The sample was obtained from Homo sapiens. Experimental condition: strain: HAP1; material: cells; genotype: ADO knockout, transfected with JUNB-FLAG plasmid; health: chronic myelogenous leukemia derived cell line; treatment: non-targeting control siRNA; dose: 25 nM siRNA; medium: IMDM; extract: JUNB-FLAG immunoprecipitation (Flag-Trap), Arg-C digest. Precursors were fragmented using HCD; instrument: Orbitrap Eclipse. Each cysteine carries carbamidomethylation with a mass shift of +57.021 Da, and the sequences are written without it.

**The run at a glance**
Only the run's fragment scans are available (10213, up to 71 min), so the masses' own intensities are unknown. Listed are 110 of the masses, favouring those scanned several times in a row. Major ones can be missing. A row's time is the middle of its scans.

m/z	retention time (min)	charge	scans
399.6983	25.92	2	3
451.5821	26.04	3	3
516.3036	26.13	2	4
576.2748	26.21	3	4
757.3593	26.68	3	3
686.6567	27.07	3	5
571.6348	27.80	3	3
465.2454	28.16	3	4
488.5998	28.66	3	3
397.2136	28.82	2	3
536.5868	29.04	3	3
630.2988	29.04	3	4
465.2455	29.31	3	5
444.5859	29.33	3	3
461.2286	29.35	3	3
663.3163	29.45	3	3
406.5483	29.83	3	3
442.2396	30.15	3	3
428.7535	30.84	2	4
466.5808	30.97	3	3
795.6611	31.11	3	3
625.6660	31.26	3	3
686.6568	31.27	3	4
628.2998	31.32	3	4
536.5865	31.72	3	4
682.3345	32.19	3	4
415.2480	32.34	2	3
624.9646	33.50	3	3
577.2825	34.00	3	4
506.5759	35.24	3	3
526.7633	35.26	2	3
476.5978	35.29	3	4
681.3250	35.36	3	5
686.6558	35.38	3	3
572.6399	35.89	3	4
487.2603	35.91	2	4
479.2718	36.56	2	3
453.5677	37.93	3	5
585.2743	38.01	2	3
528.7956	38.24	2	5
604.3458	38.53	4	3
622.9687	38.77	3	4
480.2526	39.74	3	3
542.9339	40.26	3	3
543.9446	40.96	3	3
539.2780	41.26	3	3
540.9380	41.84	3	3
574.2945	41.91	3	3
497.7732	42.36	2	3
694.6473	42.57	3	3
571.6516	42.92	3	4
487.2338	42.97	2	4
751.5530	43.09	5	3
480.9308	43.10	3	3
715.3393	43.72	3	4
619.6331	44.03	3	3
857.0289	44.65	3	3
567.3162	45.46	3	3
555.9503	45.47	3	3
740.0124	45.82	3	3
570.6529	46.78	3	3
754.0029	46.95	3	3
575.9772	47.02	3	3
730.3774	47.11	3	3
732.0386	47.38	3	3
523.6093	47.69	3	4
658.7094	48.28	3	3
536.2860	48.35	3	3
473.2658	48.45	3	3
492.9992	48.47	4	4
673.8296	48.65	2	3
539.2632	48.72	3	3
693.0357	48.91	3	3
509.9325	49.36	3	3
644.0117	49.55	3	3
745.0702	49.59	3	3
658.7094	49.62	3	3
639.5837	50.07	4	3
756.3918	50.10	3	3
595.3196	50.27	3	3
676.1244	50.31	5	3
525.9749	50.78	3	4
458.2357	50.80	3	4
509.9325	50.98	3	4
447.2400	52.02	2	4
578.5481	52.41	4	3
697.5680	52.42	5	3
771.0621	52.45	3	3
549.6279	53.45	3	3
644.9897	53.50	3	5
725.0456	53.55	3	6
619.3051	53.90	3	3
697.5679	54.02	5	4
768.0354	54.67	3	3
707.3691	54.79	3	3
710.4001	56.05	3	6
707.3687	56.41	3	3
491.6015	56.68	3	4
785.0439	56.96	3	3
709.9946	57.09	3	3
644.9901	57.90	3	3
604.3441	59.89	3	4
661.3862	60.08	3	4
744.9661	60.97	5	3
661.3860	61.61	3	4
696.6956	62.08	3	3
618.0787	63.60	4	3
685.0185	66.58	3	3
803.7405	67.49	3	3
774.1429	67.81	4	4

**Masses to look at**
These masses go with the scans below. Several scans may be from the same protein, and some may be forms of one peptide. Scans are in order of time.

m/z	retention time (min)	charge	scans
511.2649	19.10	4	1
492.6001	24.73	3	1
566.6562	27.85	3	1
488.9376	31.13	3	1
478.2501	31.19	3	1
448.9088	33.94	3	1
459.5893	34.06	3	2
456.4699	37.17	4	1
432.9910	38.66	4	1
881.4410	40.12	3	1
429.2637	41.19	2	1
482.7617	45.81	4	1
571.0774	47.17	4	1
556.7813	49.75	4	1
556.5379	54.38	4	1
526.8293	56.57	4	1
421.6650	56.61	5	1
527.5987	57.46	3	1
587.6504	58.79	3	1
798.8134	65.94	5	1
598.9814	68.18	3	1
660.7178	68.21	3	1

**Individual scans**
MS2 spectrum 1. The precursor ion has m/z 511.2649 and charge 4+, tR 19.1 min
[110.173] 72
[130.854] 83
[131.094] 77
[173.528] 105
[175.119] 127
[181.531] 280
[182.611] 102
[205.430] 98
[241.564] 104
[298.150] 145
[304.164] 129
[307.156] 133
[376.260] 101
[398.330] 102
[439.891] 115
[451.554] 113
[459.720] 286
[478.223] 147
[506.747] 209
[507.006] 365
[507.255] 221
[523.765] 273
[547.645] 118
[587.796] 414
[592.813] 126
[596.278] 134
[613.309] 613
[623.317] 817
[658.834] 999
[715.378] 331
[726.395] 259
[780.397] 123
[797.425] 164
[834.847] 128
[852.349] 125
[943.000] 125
Labelled peaks:
  175.119 y1
  304.164 y2
  459.720 y7 2+
  523.765 y8 2+
  587.796 y9 2+
  623.317 y10 2+
  658.834 y11 2+
  715.378 y12 2+
  613.309 b5
  307.156 b5 2+
  726.395 b6
  797.425 b7
  596.278 b5-NH3
  298.150 b5-H2O 2+
  780.397 b7-NH3
  507.006 prec-NH3 4+
  507.255 prec-NH3 4+ isotope
ID: QRQAELAAQKAREEEER
Assignment confidence: 99%
From: Arginine and glutamate-rich protein 1 (ARGLU1, Q9NWB6)

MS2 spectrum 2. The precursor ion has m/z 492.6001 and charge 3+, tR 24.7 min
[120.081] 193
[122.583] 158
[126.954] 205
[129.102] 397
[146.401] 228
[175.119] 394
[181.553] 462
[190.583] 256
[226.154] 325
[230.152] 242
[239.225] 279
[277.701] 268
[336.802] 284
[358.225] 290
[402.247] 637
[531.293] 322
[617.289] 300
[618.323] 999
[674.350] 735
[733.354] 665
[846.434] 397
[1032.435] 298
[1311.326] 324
Labelled peaks:
  175.119 y1
  402.247 y3
  531.293 y4
  618.323 y5
  733.354 y6
  846.434 y7
  674.350 y11 2+
  226.154 b2
  120.081 immonium F
ID: KPKFELDSEQVR
Assignment confidence: 99%
From: N-alpha-acetyltransferase 35, NatC auxiliary subunit (NAA35, Q5VZE5)

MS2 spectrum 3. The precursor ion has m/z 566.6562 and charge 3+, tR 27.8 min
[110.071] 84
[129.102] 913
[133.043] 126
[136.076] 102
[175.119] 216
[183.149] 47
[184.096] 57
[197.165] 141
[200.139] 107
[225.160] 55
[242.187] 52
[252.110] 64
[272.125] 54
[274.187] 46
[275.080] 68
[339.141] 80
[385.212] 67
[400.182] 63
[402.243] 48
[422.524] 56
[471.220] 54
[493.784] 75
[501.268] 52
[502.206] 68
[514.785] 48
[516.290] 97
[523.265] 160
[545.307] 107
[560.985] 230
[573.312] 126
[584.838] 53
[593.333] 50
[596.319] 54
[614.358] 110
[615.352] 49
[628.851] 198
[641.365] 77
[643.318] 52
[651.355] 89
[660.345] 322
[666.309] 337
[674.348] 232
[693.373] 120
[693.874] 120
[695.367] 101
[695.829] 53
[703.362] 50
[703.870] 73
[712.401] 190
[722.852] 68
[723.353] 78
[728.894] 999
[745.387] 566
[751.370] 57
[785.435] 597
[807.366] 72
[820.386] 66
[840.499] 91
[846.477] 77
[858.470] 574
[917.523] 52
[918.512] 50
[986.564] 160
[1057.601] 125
Labelled peaks:
  175.119 y1
  545.307 y4
  674.348 y5
  745.387 y6
  858.470 y7
  986.564 y8
  493.784 y8 2+
  1057.601 y9
  593.333 y10 2+
  628.851 y11 2+
  693.373 y12 2+
  728.894 y13 2+
  785.435 y14 2+
  242.187 b2
  641.365 b6
  712.401 b7
  840.499 b8
  225.160 b2-NH3
  695.367 b7-NH3
  560.985 prec-NH3 3+
  200.139 internal-AK
  272.125 internal-AEA
  385.212 internal-IAEA
  400.182 internal-AEAQ
  693.874 y12 2+ isotope
ID: KIAEAQAKLAEEQLR
Assignment confidence: 99%
From: Arginine and glutamate-rich protein 1 (ARGLU1, Q9NWB6)

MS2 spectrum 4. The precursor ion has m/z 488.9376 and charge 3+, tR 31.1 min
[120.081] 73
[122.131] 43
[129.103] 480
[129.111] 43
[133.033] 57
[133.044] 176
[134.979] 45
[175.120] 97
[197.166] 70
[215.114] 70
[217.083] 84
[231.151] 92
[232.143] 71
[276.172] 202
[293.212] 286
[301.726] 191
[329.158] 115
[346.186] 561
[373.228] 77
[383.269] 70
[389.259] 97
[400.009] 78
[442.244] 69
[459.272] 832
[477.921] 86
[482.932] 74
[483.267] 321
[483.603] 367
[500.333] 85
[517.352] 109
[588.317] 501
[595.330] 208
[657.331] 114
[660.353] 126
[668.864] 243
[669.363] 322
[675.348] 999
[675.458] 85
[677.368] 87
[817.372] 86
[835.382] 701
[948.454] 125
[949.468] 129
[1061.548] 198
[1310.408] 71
Labelled peaks:
  175.120 y1
  232.143 y2
  346.186 y3
  459.272 y4
  588.317 y5
  675.348 y6
  835.382 y7
  948.454 y8
  1061.548 y9
  595.330 y10 2+
  668.864 y11 2+
  276.172 b2
  517.352 b4
  215.114 y2-NH3
  329.158 y3-NH3
  442.244 y4-NH3
  657.331 y6-H2O
  817.372 y7-H2O
  660.353 y11-NH3 2+
  500.333 b4-NH3
  482.932 prec-H2O 3+
  483.267 prec-NH3 3+
  217.083 internal-SE
  389.259 internal-FKL
  120.081 immonium F
  133.044 immonium C(cam)
  483.603 prec-NH3 3+ isotope
  669.363 y11 2+ isotope
ID: KFKLICSELNGR
Assignment confidence: 99%
From: Calsyntenin-1 (CLSTN1, O94985)

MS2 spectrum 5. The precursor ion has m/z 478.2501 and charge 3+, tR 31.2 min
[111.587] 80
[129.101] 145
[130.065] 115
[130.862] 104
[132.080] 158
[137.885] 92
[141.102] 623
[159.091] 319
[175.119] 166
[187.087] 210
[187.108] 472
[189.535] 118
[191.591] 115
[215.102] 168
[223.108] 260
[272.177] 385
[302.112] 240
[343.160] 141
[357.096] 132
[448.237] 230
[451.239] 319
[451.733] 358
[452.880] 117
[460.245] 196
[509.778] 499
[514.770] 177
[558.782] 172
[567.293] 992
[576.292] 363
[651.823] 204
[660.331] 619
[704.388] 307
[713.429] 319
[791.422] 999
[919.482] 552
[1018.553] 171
Labelled peaks:
  175.119 y1
  448.237 y3
  576.292 y4
  704.388 y5
  791.422 y6
  919.482 y7
  460.245 y7 2+
  1018.553 y8
  509.778 y8 2+
  567.293 y9 2+
  660.331 y10 2+
  451.239 y7-H2O 2+
  451.733 y7-NH3 2+
  558.782 y9-NH3 2+
  651.823 y10-NH3 2+
  272.177 a2
  187.108 internal-DV-CO
  215.102 internal-DV
  302.112 internal-WD
  343.160 internal-DVQ
  159.091 immonium W
ID: LWDVQSKQCIR
Assignment confidence: 99%
From: WD repeat-containing protein 18 (WDR18, Q9BV38)

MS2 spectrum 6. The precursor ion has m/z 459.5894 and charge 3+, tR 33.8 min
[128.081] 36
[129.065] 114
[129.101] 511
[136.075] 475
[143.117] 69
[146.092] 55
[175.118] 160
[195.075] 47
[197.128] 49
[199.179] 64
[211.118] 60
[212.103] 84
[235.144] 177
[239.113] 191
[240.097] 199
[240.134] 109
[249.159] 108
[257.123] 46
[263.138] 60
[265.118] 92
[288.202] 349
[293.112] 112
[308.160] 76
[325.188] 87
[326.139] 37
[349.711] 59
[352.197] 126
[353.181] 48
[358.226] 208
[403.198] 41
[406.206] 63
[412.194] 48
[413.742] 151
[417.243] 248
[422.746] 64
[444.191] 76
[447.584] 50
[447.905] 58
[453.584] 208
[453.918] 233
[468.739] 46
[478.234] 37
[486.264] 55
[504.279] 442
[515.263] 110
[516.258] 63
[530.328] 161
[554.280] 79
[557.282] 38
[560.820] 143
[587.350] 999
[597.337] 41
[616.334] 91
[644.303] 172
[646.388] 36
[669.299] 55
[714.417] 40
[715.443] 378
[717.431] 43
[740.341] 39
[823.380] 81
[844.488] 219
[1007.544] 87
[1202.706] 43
Labelled peaks:
  175.118 y1
  288.202 y2
  417.243 y3
  530.328 y4
  587.350 y5
  715.443 y6
  358.226 y6 2+
  844.488 y7
  422.746 y7 2+
  1007.544 y8
  504.279 y8 2+
  560.820 y9 2+
  257.123 b2
  349.711 y6-NH3 2+
  413.742 y7-H2O 2+
  616.334 y10-NH3 2+
  239.113 b2-H2O
  240.097 b2-NH3
  352.197 b3-H2O
  353.181 b3-NH3
  515.263 b4-H2O
  644.303 b5-H2O
  453.584 prec-H2O 3+
  265.118 internal-YE-CO
  293.112 internal-YE
  136.075 immonium Y
  453.918 prec-H2O 3+ isotope
ID: QQIYEKGLELR
Assignment confidence: 99%
From: Presequence protease, mitochondrial (PITRM1, Q5JRX3)

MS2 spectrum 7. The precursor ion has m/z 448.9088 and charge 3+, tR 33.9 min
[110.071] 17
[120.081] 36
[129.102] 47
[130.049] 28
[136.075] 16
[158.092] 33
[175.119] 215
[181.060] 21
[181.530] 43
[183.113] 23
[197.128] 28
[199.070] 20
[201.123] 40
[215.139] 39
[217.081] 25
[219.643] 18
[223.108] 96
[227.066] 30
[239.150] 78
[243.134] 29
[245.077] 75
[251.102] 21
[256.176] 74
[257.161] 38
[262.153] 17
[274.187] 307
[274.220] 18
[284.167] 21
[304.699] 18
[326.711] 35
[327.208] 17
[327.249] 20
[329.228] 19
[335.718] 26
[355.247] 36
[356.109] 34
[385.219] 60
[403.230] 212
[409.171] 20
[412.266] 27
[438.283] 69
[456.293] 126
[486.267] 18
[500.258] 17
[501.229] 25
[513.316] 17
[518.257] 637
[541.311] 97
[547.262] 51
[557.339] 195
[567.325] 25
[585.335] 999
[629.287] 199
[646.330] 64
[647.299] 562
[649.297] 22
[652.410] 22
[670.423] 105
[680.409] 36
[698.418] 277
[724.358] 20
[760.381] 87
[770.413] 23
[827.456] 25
Labelled peaks:
  175.119 y1
  274.187 y2
  403.230 y3
  518.257 y4
  647.299 y5
  760.381 y6
  256.176 b2
  355.247 b3
  456.293 b4
  585.335 b5
  698.418 b6
  827.456 b7
  158.092 y1-NH3
  257.161 y2-NH3
  385.219 y3-H2O
  501.229 y4-NH3
  629.287 y5-H2O
  239.150 b2-NH3
  120.081 b2-NH3 2+
  438.283 b4-H2O
  219.643 b4-H2O 2+
  567.325 b5-H2O
  284.167 b5-H2O 2+
  680.409 b6-H2O
  327.249 a3
  557.339 a5
  670.423 a6
  183.113 internal-VT-H2O
  201.123 internal-VT
  215.139 internal-EL-CO
  217.081 internal-ED-CO
  227.066 internal-ED-H2O
  243.134 internal-EL
  245.077 internal-ED
  486.267 internal-RVTE
ID: VRVTELEDEVR
Assignment confidence: 99%
From: WD repeat-containing protein 18 (WDR18, Q9BV38)

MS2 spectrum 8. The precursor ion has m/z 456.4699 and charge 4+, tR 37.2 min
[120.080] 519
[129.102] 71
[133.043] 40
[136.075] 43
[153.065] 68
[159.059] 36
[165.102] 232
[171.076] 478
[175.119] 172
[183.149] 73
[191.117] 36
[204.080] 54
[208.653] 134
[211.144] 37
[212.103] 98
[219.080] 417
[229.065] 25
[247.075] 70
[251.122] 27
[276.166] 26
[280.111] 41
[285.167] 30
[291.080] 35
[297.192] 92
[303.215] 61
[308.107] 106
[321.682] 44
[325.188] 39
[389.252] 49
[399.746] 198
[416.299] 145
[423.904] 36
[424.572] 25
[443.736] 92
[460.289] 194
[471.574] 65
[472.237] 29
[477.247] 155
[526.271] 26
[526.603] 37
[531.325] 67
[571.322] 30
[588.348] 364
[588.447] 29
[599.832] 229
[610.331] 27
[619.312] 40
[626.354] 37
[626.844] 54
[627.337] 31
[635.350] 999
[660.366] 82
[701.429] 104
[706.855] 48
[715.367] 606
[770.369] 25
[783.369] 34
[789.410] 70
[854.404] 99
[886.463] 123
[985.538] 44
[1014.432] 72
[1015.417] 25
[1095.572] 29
Labelled peaks:
  175.119 y1
  303.215 y2
  416.299 y3
  208.653 y3 2+
  531.325 y4
  660.366 y5
  789.410 y6
  886.463 y7
  443.736 y7 2+
  985.538 y8
  571.322 y9 2+
  599.832 y10 2+
  635.350 y11 2+
  423.904 y11 3+
  715.367 y12 2+
  477.247 y12 3+
  526.271 y13 3+
  247.075 b2
  321.682 y5-H2O 2+
  626.354 y11-H2O 2+
  626.844 y11-NH3 2+
  706.855 y12-NH3 2+
  229.065 b2-H2O
  219.080 a2
  280.111 internal-FC-CO
  285.167 internal-AGR
  308.107 internal-FC
  120.080 immonium F
  133.043 immonium C(cam)
  526.603 y13 3+ isotope
ID: DMFCAGRVPEEDLKR
Assignment confidence: 99%
From: T-complex protein 1 subunit eta (CCT7, Q99832)

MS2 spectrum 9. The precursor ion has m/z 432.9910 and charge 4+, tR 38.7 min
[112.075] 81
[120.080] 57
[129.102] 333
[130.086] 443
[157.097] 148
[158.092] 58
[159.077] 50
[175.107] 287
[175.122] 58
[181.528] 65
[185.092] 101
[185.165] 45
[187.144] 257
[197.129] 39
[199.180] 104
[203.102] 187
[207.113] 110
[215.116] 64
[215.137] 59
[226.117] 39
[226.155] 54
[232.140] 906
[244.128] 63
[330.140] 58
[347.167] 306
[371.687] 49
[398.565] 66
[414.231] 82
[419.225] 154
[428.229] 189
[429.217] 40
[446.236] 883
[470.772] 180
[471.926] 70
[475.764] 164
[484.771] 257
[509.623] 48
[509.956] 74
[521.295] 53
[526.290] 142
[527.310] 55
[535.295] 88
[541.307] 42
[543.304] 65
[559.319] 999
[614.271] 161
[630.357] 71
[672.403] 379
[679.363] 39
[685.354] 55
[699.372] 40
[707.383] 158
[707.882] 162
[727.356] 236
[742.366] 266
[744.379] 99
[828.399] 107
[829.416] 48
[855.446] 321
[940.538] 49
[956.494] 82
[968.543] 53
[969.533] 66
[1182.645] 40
Labelled peaks:
  232.140 y2
  347.167 y3
  446.236 y4
  559.319 y5
  672.403 y6
  707.383 y13 2+
  471.926 y13 3+
  509.623 y14 3+
  543.304 y15 3+
  203.102 b2
  158.092 y1-NH3
  215.116 y2-NH3
  330.140 y3-NH3
  428.229 y4-H2O
  541.307 y5-H2O
  185.092 b2-H2O
  175.107 a2
  187.144 internal-TL-CO
  197.129 internal-TL-H2O
  215.137 internal-TL
  244.128 internal-DK
  509.956 y14 3+ isotope
  707.882 y13 2+ isotope
ID: TTLGPRGMDKLIVDGR
Assignment confidence: 99%
From: T-complex protein 1 subunit eta (CCT7, Q99832)

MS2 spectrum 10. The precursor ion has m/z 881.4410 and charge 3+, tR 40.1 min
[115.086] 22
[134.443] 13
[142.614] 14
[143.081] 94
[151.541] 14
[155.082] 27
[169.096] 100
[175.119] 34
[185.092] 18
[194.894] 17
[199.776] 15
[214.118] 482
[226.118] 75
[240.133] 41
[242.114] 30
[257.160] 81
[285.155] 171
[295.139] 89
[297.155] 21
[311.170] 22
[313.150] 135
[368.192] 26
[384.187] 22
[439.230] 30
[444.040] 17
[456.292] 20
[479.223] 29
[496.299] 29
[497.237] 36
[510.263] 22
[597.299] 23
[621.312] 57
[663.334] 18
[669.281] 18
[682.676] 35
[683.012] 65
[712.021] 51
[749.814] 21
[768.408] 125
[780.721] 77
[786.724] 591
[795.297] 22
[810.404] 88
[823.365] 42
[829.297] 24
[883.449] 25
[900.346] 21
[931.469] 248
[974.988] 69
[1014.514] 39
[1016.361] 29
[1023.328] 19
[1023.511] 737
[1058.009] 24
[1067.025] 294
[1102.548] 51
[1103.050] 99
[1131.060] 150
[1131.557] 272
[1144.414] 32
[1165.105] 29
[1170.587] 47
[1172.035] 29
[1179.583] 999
Labelled peaks:
  175.119 y1
  456.292 y4
  496.299 y10 2+
  768.408 y15 2+
  931.469 y19 2+
  974.988 y20 2+
  1023.511 y21 2+
  1067.025 y22 2+
  1102.548 y23 2+
  1131.060 y24 2+
  1179.583 y25 2+
  810.404 y26 3+
  143.081 b2
  214.118 b3
  285.155 b4
  439.230 b6
  510.263 b7
  597.299 b8
  1014.514 y21-H2O 2+
  1170.587 y25-H2O 2+
  115.086 a2
  257.160 a4
  155.082 internal-PG
  169.096 internal-AP
  185.092 internal-SP
  226.118 internal-APG
  240.133 internal-AAP
  242.114 internal-SPG
  297.155 internal-AAPG
  311.170 internal-AAAP
  313.150 internal-PGAS
  497.237 internal-PGASPS
  1103.050 y23 2+ isotope
  1131.557 y24 2+ isotope
ID: AAAAPGASPSPGGDAAWSEAGPGPRPLAR
Assignment confidence: 90%
From: DNA mismatch repair protein Msh6 (MSH6, P52701)

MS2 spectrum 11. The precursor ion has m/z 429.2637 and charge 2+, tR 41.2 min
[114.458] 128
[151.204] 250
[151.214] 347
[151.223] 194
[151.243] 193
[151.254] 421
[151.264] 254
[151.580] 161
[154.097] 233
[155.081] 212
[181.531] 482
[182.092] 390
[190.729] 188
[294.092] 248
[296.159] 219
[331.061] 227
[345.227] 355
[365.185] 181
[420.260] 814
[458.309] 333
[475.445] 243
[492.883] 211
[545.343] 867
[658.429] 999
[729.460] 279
Labelled peaks:
  345.227 y3
  458.309 y4
  545.343 y5
  658.429 y6
  729.460 y7
  182.092 b2-H2O
  296.159 b3-NH3
  420.260 prec-H2O 2+
ID: QALSLLGR
Assignment confidence: 99%
From: Mitogen-activated protein kinase 7 (MAPK7, Q13164)

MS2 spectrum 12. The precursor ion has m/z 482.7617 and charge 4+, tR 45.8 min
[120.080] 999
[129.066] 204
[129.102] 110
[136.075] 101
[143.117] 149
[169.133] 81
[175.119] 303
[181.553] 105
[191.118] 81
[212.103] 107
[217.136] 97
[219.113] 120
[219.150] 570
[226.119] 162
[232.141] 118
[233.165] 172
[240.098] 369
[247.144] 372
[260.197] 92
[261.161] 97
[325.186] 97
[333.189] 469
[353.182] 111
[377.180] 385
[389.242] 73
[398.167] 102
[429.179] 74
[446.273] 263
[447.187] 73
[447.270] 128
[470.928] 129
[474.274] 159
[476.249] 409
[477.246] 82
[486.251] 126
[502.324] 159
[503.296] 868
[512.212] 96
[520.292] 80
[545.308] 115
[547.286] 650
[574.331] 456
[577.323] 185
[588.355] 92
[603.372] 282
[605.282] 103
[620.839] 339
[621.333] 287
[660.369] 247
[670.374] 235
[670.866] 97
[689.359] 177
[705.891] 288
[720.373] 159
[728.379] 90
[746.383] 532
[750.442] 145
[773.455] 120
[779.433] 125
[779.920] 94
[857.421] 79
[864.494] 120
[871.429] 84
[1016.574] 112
Labelled peaks:
  175.119 y1
  377.180 y3
  476.249 y4
  547.286 y5
  660.369 y6
  773.455 y7
  1016.574 y9
  577.323 y10 2+
  620.839 y11 2+
  670.374 y12 2+
  705.891 y13 2+
  470.928 y13 3+
  779.433 y14 2+
  240.098 b2-H2O
  353.182 b3-H2O
  120.080 immonium F
ID: EQLFAVSHDKLLAVSDR
Assignment confidence: 99%
From: Presequence protease, mitochondrial (PITRM1, Q5JRX3)

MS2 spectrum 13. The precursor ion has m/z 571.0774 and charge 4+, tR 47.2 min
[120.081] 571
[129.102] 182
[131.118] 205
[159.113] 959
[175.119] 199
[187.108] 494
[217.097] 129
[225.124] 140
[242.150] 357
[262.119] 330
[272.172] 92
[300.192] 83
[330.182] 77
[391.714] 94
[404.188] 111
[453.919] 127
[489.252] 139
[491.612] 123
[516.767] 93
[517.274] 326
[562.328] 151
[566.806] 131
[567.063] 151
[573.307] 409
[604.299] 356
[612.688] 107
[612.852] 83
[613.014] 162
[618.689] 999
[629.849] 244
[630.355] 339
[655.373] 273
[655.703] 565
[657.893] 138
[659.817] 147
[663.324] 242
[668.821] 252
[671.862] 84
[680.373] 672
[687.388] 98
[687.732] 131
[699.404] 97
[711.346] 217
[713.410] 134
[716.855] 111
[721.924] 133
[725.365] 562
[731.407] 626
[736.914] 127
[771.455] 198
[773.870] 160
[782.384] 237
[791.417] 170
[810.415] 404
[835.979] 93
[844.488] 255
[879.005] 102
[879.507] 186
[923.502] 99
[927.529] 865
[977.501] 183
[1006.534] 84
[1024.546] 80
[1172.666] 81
Labelled peaks:
  175.119 y1
  404.188 y3
  517.274 y4
  630.355 y5
  731.407 y6
  844.488 y7
  1172.666 y10
  771.455 y13 2+
  879.005 y15 2+
  927.529 y16 2+
  618.689 y16 3+
  187.108 b2
  300.192 b3
  159.113 a2
  879.507 y15 2+ isotope
ID: SVLQPSQQKLAEKLTILNDR
Assignment confidence: 99%
From: Nck-associated protein 1 (NCKAP1, Q9Y2A7)

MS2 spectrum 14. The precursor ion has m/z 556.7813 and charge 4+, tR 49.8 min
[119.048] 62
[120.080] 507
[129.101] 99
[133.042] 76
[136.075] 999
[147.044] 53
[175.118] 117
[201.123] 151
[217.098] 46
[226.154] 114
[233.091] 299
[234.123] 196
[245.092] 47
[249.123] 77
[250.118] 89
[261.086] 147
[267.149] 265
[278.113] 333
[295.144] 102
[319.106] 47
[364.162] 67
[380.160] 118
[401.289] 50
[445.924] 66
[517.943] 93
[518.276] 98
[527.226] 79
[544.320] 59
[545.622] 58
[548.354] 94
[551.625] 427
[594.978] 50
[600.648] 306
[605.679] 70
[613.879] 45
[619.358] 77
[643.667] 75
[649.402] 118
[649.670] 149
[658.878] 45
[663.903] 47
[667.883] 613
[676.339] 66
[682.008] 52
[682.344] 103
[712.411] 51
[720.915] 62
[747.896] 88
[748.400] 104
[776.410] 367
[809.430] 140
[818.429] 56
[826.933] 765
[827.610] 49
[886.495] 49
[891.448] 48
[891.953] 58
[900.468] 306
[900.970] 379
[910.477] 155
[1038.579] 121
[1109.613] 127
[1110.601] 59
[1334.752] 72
Labelled peaks:
  175.118 y1
  401.289 y3
  548.354 y4
  649.402 y5
  809.430 y6
  910.477 y7
  1038.579 y8
  1109.613 y9
  619.358 y10 2+
  1334.752 y11
  667.883 y11 2+
  747.896 y12 2+
  776.410 y13 2+
  517.943 y13 3+
  826.933 y14 2+
  551.625 y14 3+
  900.468 y15 2+
  600.648 y15 3+
  649.670 y16 3+
  278.113 b2
  658.878 y11-H2O 2+
  891.953 y15-NH3 2+
  261.086 b2-NH3
  250.118 a2
  226.154 internal-PK
  249.123 internal-FT
  267.149 internal-FF-CO
  295.144 internal-FF
  319.106 internal-TGC
  120.080 immonium F
  133.042 immonium C(cam)
  136.075 immonium Y
  518.276 y13 3+ isotope
  748.400 y12 2+ isotope
  900.970 y15 2+ isotope
ID: YNFFTGCPKAKTCTFILR
Assignment confidence: 99%
From: T-complex protein 1 subunit eta (CCT7, Q99832)

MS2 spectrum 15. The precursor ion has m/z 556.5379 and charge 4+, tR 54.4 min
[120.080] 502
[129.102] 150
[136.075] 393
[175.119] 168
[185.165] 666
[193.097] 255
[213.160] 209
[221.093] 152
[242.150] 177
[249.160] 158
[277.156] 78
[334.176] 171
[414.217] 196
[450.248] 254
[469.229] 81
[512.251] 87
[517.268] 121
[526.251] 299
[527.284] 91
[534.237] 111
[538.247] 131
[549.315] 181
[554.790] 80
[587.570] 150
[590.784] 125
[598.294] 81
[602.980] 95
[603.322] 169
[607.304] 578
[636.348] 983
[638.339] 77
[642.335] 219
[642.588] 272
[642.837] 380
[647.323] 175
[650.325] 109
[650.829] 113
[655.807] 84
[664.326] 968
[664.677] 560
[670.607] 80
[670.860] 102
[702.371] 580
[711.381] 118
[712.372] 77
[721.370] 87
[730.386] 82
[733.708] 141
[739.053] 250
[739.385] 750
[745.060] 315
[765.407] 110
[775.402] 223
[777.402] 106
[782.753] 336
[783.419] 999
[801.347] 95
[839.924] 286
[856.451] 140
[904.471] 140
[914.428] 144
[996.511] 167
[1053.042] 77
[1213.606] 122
Labelled peaks:
  175.119 y1
  450.248 y3
  549.315 y4
  636.348 y5
  783.419 y6
  277.156 b2
  414.217 b3
  1213.606 b10
  607.304 b10 2+
  664.326 b11 2+
  765.407 y6-H2O
  839.924 y14-H2O 2+
  598.294 b10-H2O 2+
  655.807 b11-NH3 2+
  249.160 a2
  334.176 internal-FSV
  120.080 immonium F
  136.075 immonium Y
ID: YLHLAREDTNNLFSVQFR
Assignment confidence: 99%
From: Presequence protease, mitochondrial (PITRM1, Q5JRX3)

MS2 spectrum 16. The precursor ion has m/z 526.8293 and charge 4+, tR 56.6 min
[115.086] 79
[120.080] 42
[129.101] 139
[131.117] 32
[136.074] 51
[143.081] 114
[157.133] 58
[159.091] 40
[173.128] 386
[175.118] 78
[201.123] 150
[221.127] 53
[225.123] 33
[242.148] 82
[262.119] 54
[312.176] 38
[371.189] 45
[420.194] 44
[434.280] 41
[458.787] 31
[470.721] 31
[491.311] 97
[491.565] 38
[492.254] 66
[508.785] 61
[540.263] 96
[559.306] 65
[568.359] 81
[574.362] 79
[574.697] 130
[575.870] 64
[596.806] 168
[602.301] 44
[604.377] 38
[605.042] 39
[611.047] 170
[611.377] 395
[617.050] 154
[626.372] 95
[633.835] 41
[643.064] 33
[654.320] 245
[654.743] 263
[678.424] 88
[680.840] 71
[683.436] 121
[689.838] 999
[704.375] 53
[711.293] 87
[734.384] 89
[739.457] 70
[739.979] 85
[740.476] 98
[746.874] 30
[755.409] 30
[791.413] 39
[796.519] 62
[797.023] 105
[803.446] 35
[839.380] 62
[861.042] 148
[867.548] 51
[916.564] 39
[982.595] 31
Labelled peaks:
  175.118 y1
  312.176 y2
  626.372 y5
  739.457 y6
  867.548 y7
  434.280 y7 2+
  575.870 y10 2+
  796.519 y14 2+
  861.042 y15 2+
  574.362 y15 3+
  617.050 y16 3+
  654.743 y17 3+
  491.311 y17 4+
  678.424 y18 3+
  143.081 b2
  683.436 b13 2+
  739.979 b14 2+
  916.564 y16-NH3 2+
  115.086 a2
  371.189 internal-LQE
  491.565 y17 4+ isotope
  574.697 y15 3+ isotope
  740.476 b14 2+ isotope
  797.023 y14 2+ isotope
ID: AALQELLSKGLIKLVSKHR
Assignment confidence: 99%
From: Small ribosomal subunit protein eS25 (RPS25, P62851)

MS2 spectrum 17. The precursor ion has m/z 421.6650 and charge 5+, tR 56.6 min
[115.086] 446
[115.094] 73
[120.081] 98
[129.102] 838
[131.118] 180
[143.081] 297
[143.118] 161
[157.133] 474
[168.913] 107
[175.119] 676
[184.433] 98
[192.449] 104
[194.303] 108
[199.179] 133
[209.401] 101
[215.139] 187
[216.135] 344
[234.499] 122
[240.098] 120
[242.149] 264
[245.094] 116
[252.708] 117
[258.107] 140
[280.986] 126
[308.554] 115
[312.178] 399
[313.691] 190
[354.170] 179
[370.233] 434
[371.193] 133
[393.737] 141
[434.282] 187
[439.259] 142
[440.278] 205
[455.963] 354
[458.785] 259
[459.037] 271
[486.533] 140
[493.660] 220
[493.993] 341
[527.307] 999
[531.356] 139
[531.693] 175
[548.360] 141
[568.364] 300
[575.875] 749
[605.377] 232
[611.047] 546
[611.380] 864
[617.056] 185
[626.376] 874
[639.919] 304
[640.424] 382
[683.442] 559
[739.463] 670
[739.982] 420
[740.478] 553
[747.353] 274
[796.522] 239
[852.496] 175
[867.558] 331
Same neutral mass as scan 16, at another charge and at about the same time. Recurring here: scan 16's y2, y5, y6, y7, y7 2+, y10 2+, y14 2+ and y16 3+.
Labelled peaks:
  175.119 y1
  312.178 y2
  440.278 y3
  527.307 y4
  626.376 y5
  313.691 y5 2+
  739.463 y6
  370.233 y6 2+
  867.558 y7
  434.282 y7 2+
  575.875 y10 2+
  639.919 y11 2+
  683.442 y12 2+
  493.660 y13 3+
  796.522 y14 2+
  531.356 y14 3+
  617.056 y16 3+
  143.081 b2
  455.963 b13 3+
  739.982 b14 2+
  115.086 a2
  216.135 internal-SK
  240.098 internal-QE-H2O
  242.149 internal-LQ
  258.107 internal-QE
  371.193 internal-LQE
  493.993 y13 3+ isotope
  531.693 y14 3+ isotope
  640.424 y11 2+ isotope
  740.478 b14 2+ isotope
ID: AALQELLSKGLIKLVSKHR
Assignment confidence: 99%
From: Small ribosomal subunit protein eS25 (RPS25, P62851)

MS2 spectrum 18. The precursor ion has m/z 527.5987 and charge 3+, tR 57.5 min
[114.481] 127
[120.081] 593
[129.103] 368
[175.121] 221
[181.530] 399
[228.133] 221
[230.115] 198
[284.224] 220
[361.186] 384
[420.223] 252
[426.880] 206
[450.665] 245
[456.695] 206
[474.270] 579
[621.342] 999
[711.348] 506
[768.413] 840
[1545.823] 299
Labelled peaks:
  175.121 y1
  361.186 y3
  474.270 y4
  621.342 y5
  768.413 y6
  120.081 immonium F
ID: QQQNSNIFFLADR
Assignment confidence: 90%
From: ASNSD1 upstream open reading frame protein (ASDURF, L0R819)

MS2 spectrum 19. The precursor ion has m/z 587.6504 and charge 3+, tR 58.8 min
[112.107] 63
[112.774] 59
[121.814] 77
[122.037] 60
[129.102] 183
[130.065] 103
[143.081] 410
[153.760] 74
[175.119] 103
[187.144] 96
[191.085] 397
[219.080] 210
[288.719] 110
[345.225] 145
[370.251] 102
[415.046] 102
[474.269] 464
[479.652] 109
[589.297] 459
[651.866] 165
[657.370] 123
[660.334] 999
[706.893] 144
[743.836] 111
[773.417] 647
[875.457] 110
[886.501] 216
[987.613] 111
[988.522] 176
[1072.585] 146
Labelled peaks:
  175.119 y1
  345.225 y3
  474.269 y4
  589.297 y5
  660.334 y6
  773.417 y7
  886.501 y8
  1072.585 y9
  219.080 b2
  988.522 b8
  191.085 a2
ID: SMLQKTWLLADEGLR
Assignment confidence: 99%
From: RNA polymerase II-associated protein 1 (RPAP1, Q9BWH6)

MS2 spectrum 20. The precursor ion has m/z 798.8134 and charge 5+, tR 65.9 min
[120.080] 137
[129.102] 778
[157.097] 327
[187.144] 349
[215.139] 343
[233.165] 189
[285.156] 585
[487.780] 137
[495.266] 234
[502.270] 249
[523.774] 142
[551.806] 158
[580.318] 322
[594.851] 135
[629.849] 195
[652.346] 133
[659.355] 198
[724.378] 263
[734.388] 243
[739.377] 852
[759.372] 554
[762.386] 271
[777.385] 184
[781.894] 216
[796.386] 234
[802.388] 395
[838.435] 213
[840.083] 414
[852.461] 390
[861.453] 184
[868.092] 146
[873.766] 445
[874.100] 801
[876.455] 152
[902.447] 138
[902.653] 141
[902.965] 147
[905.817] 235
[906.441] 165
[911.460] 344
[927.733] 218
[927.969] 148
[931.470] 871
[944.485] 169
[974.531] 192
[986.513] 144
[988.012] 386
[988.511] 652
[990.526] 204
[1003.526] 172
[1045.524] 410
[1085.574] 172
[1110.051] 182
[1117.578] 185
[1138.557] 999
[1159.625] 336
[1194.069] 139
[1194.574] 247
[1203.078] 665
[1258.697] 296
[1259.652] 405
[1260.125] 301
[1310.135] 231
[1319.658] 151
Labelled peaks:
  652.346 y5
  739.377 y6
  852.461 y7
  495.266 y8 2+
  1117.578 y9
  1319.658 y11
  724.378 y12 2+
  781.894 y13 2+
  838.435 y14 2+
  902.965 y15 2+
  931.470 y16 2+
  988.012 y17 2+
  1045.524 y18 2+
  1110.051 y19 2+
  1138.557 y20 2+
  759.372 y20 3+
  1203.078 y21 2+
  802.388 y21 3+
  840.083 y22 3+
  1310.135 y23 2+
  873.766 y23 3+
  911.460 y24 3+
  944.485 y25 3+
  157.097 b2
  285.156 b3
  523.774 b10 2+
  1159.625 b11
  580.318 b11 2+
  1258.697 b12
  629.849 b12 2+
  1194.069 y21-H2O 2+
  1194.574 y21-NH3 2+
  129.102 a2
  187.144 internal-LT-CO
  215.139 internal-LT
  874.100 y23 3+ isotope
  988.511 y17 2+ isotope
ID: GVQIQAHPSQLVLTLEGEDLGELDKAMQHISYLNSR
Assignment confidence: 99%
From: Calsyntenin-1 (CLSTN1, O94985)

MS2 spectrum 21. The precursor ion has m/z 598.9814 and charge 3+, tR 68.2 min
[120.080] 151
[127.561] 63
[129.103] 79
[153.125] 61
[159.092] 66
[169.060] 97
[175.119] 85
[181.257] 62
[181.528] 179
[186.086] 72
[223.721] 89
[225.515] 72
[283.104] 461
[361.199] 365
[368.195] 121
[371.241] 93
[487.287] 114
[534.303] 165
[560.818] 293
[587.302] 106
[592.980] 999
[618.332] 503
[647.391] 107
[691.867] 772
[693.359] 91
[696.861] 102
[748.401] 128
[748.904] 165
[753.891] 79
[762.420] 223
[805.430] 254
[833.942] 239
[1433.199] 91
Labelled peaks:
  175.119 y1
  361.199 y2
  487.287 y7 2+
  560.818 y8 2+
  618.332 y9 2+
  691.867 y10 2+
  748.401 y11 2+
  805.430 y12 2+
  833.942 y13 2+
  186.086 b2
  169.060 b2-NH3
  283.104 b3-NH3
  592.980 prec-H2O 3+
  371.241 internal-RLT
  120.080 immonium F
  159.092 immonium W
  748.904 y11 2+ isotope
ID: QGNLFDFLRLTEWR
Assignment confidence: 99%
From: 5'-nucleotidase domain-containing protein 2 (NT5DC2, Q9H857)

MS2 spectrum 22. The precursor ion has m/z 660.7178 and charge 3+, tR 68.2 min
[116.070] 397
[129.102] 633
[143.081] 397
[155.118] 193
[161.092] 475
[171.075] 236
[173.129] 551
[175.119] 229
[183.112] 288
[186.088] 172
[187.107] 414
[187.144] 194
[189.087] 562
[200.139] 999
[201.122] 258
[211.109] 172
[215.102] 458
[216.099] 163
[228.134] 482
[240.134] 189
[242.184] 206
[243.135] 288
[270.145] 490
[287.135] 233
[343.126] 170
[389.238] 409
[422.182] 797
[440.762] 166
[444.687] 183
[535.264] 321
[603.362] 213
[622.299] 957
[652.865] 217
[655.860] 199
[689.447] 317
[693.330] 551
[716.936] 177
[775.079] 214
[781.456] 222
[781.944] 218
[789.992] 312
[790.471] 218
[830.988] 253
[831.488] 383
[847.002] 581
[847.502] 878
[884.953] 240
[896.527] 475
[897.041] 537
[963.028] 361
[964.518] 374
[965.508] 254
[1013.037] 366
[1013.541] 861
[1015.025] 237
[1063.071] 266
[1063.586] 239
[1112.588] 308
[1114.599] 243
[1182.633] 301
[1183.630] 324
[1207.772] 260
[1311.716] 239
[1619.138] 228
Labelled peaks:
  389.238 y3
  1207.772 y10
  689.447 y12 2+
  847.002 y15 2+
  896.527 y16 2+
  189.087 b2
  243.135 y2-H2O
  171.075 b2-H2O
  270.145 b3-H2O
  161.092 a2
  847.502 y15 2+ isotope
ID: STVDAEAVHKLLTLIKEL
Assignment confidence: 90%
From: DNA mismatch repair protein Msh6 (MSH6, P52701)

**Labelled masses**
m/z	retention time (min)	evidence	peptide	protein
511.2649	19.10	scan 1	QRQAELAAQKAREEEER	ARGLU1
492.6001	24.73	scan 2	KPKFELDSEQVR	NAA35
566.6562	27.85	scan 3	KIAEAQAKLAEEQLR	ARGLU1
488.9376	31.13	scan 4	KFKLICSELNGR	CLSTN1
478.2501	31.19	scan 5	LWDVQSKQCIR	WDR18
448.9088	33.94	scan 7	VRVTELEDEVR	WDR18
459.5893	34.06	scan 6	QQIYEKGLELR	PITRM1
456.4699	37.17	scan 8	DMFCAGRVPEEDLKR	CCT7
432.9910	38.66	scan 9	TTLGPRGMDKLIVDGR	CCT7
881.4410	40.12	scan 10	AAAAPGASPSPGGDAAWSEAGPGPRPLAR	MSH6
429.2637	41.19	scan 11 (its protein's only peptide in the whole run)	QALSLLGR	MAPK7 (rests on one peptide)
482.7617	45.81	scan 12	EQLFAVSHDKLLAVSDR	PITRM1
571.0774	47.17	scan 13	SVLQPSQQKLAEKLTILNDR	NCKAP1
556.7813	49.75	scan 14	YNFFTGCPKAKTCTFILR	CCT7
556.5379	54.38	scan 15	YLHLAREDTNNLFSVQFR	PITRM1
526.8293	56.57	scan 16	AALQELLSKGLIKLVSKHR	RPS25
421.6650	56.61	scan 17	AALQELLSKGLIKLVSKHR	RPS25
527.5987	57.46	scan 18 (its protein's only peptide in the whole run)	QQQNSNIFFLADR	ASDURF (rests on one peptide)
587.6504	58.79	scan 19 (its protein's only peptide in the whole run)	SMLQKTWLLADEGLR	RPAP1 (rests on one peptide)
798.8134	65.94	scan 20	GVQIQAHPSQLVLTLEGEDLGELDKAMQHISYLNSR	CLSTN1
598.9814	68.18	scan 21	QGNLFDFLRLTEWR	NT5DC2
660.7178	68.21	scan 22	STVDAEAVHKLLTLIKEL	MSH6

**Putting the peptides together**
- Scans 1 and 3: 2 peptides of Arginine and glutamate-rich protein 1 (ARGLU1, Q9NWB6). These scans cover residues 179-195 and 211-225 of its 273 residues.
- Scans 4 and 20: 2 peptides of Calsyntenin-1 (CLSTN1, O94985). These scans cover residues 576-611 and 789-800 of its 981 residues.
- Scans 5 and 7: 2 peptides of WD repeat-containing protein 18 (WDR18, Q9BV38). These scans cover residues 295-305 and 400-410 of its 432 residues.
- Scans 6, 12 and 15: 3 peptides of Presequence protease, mitochondrial (PITRM1, Q5JRX3). These scans cover residues 76-93, 535-545 and 991-1007 of its 1037 residues.
- Scans 8, 9 and 14: 3 peptides of T-complex protein 1 subunit eta (CCT7, Q99832). These scans cover residues 38-53, 307-321 and 358-375 of its 543 residues.
- Scans 10 and 22: 2 peptides of DNA mismatch repair protein Msh6 (MSH6, P52701). These scans cover residues 34-62 and 1343-1360 of its 1360 residues.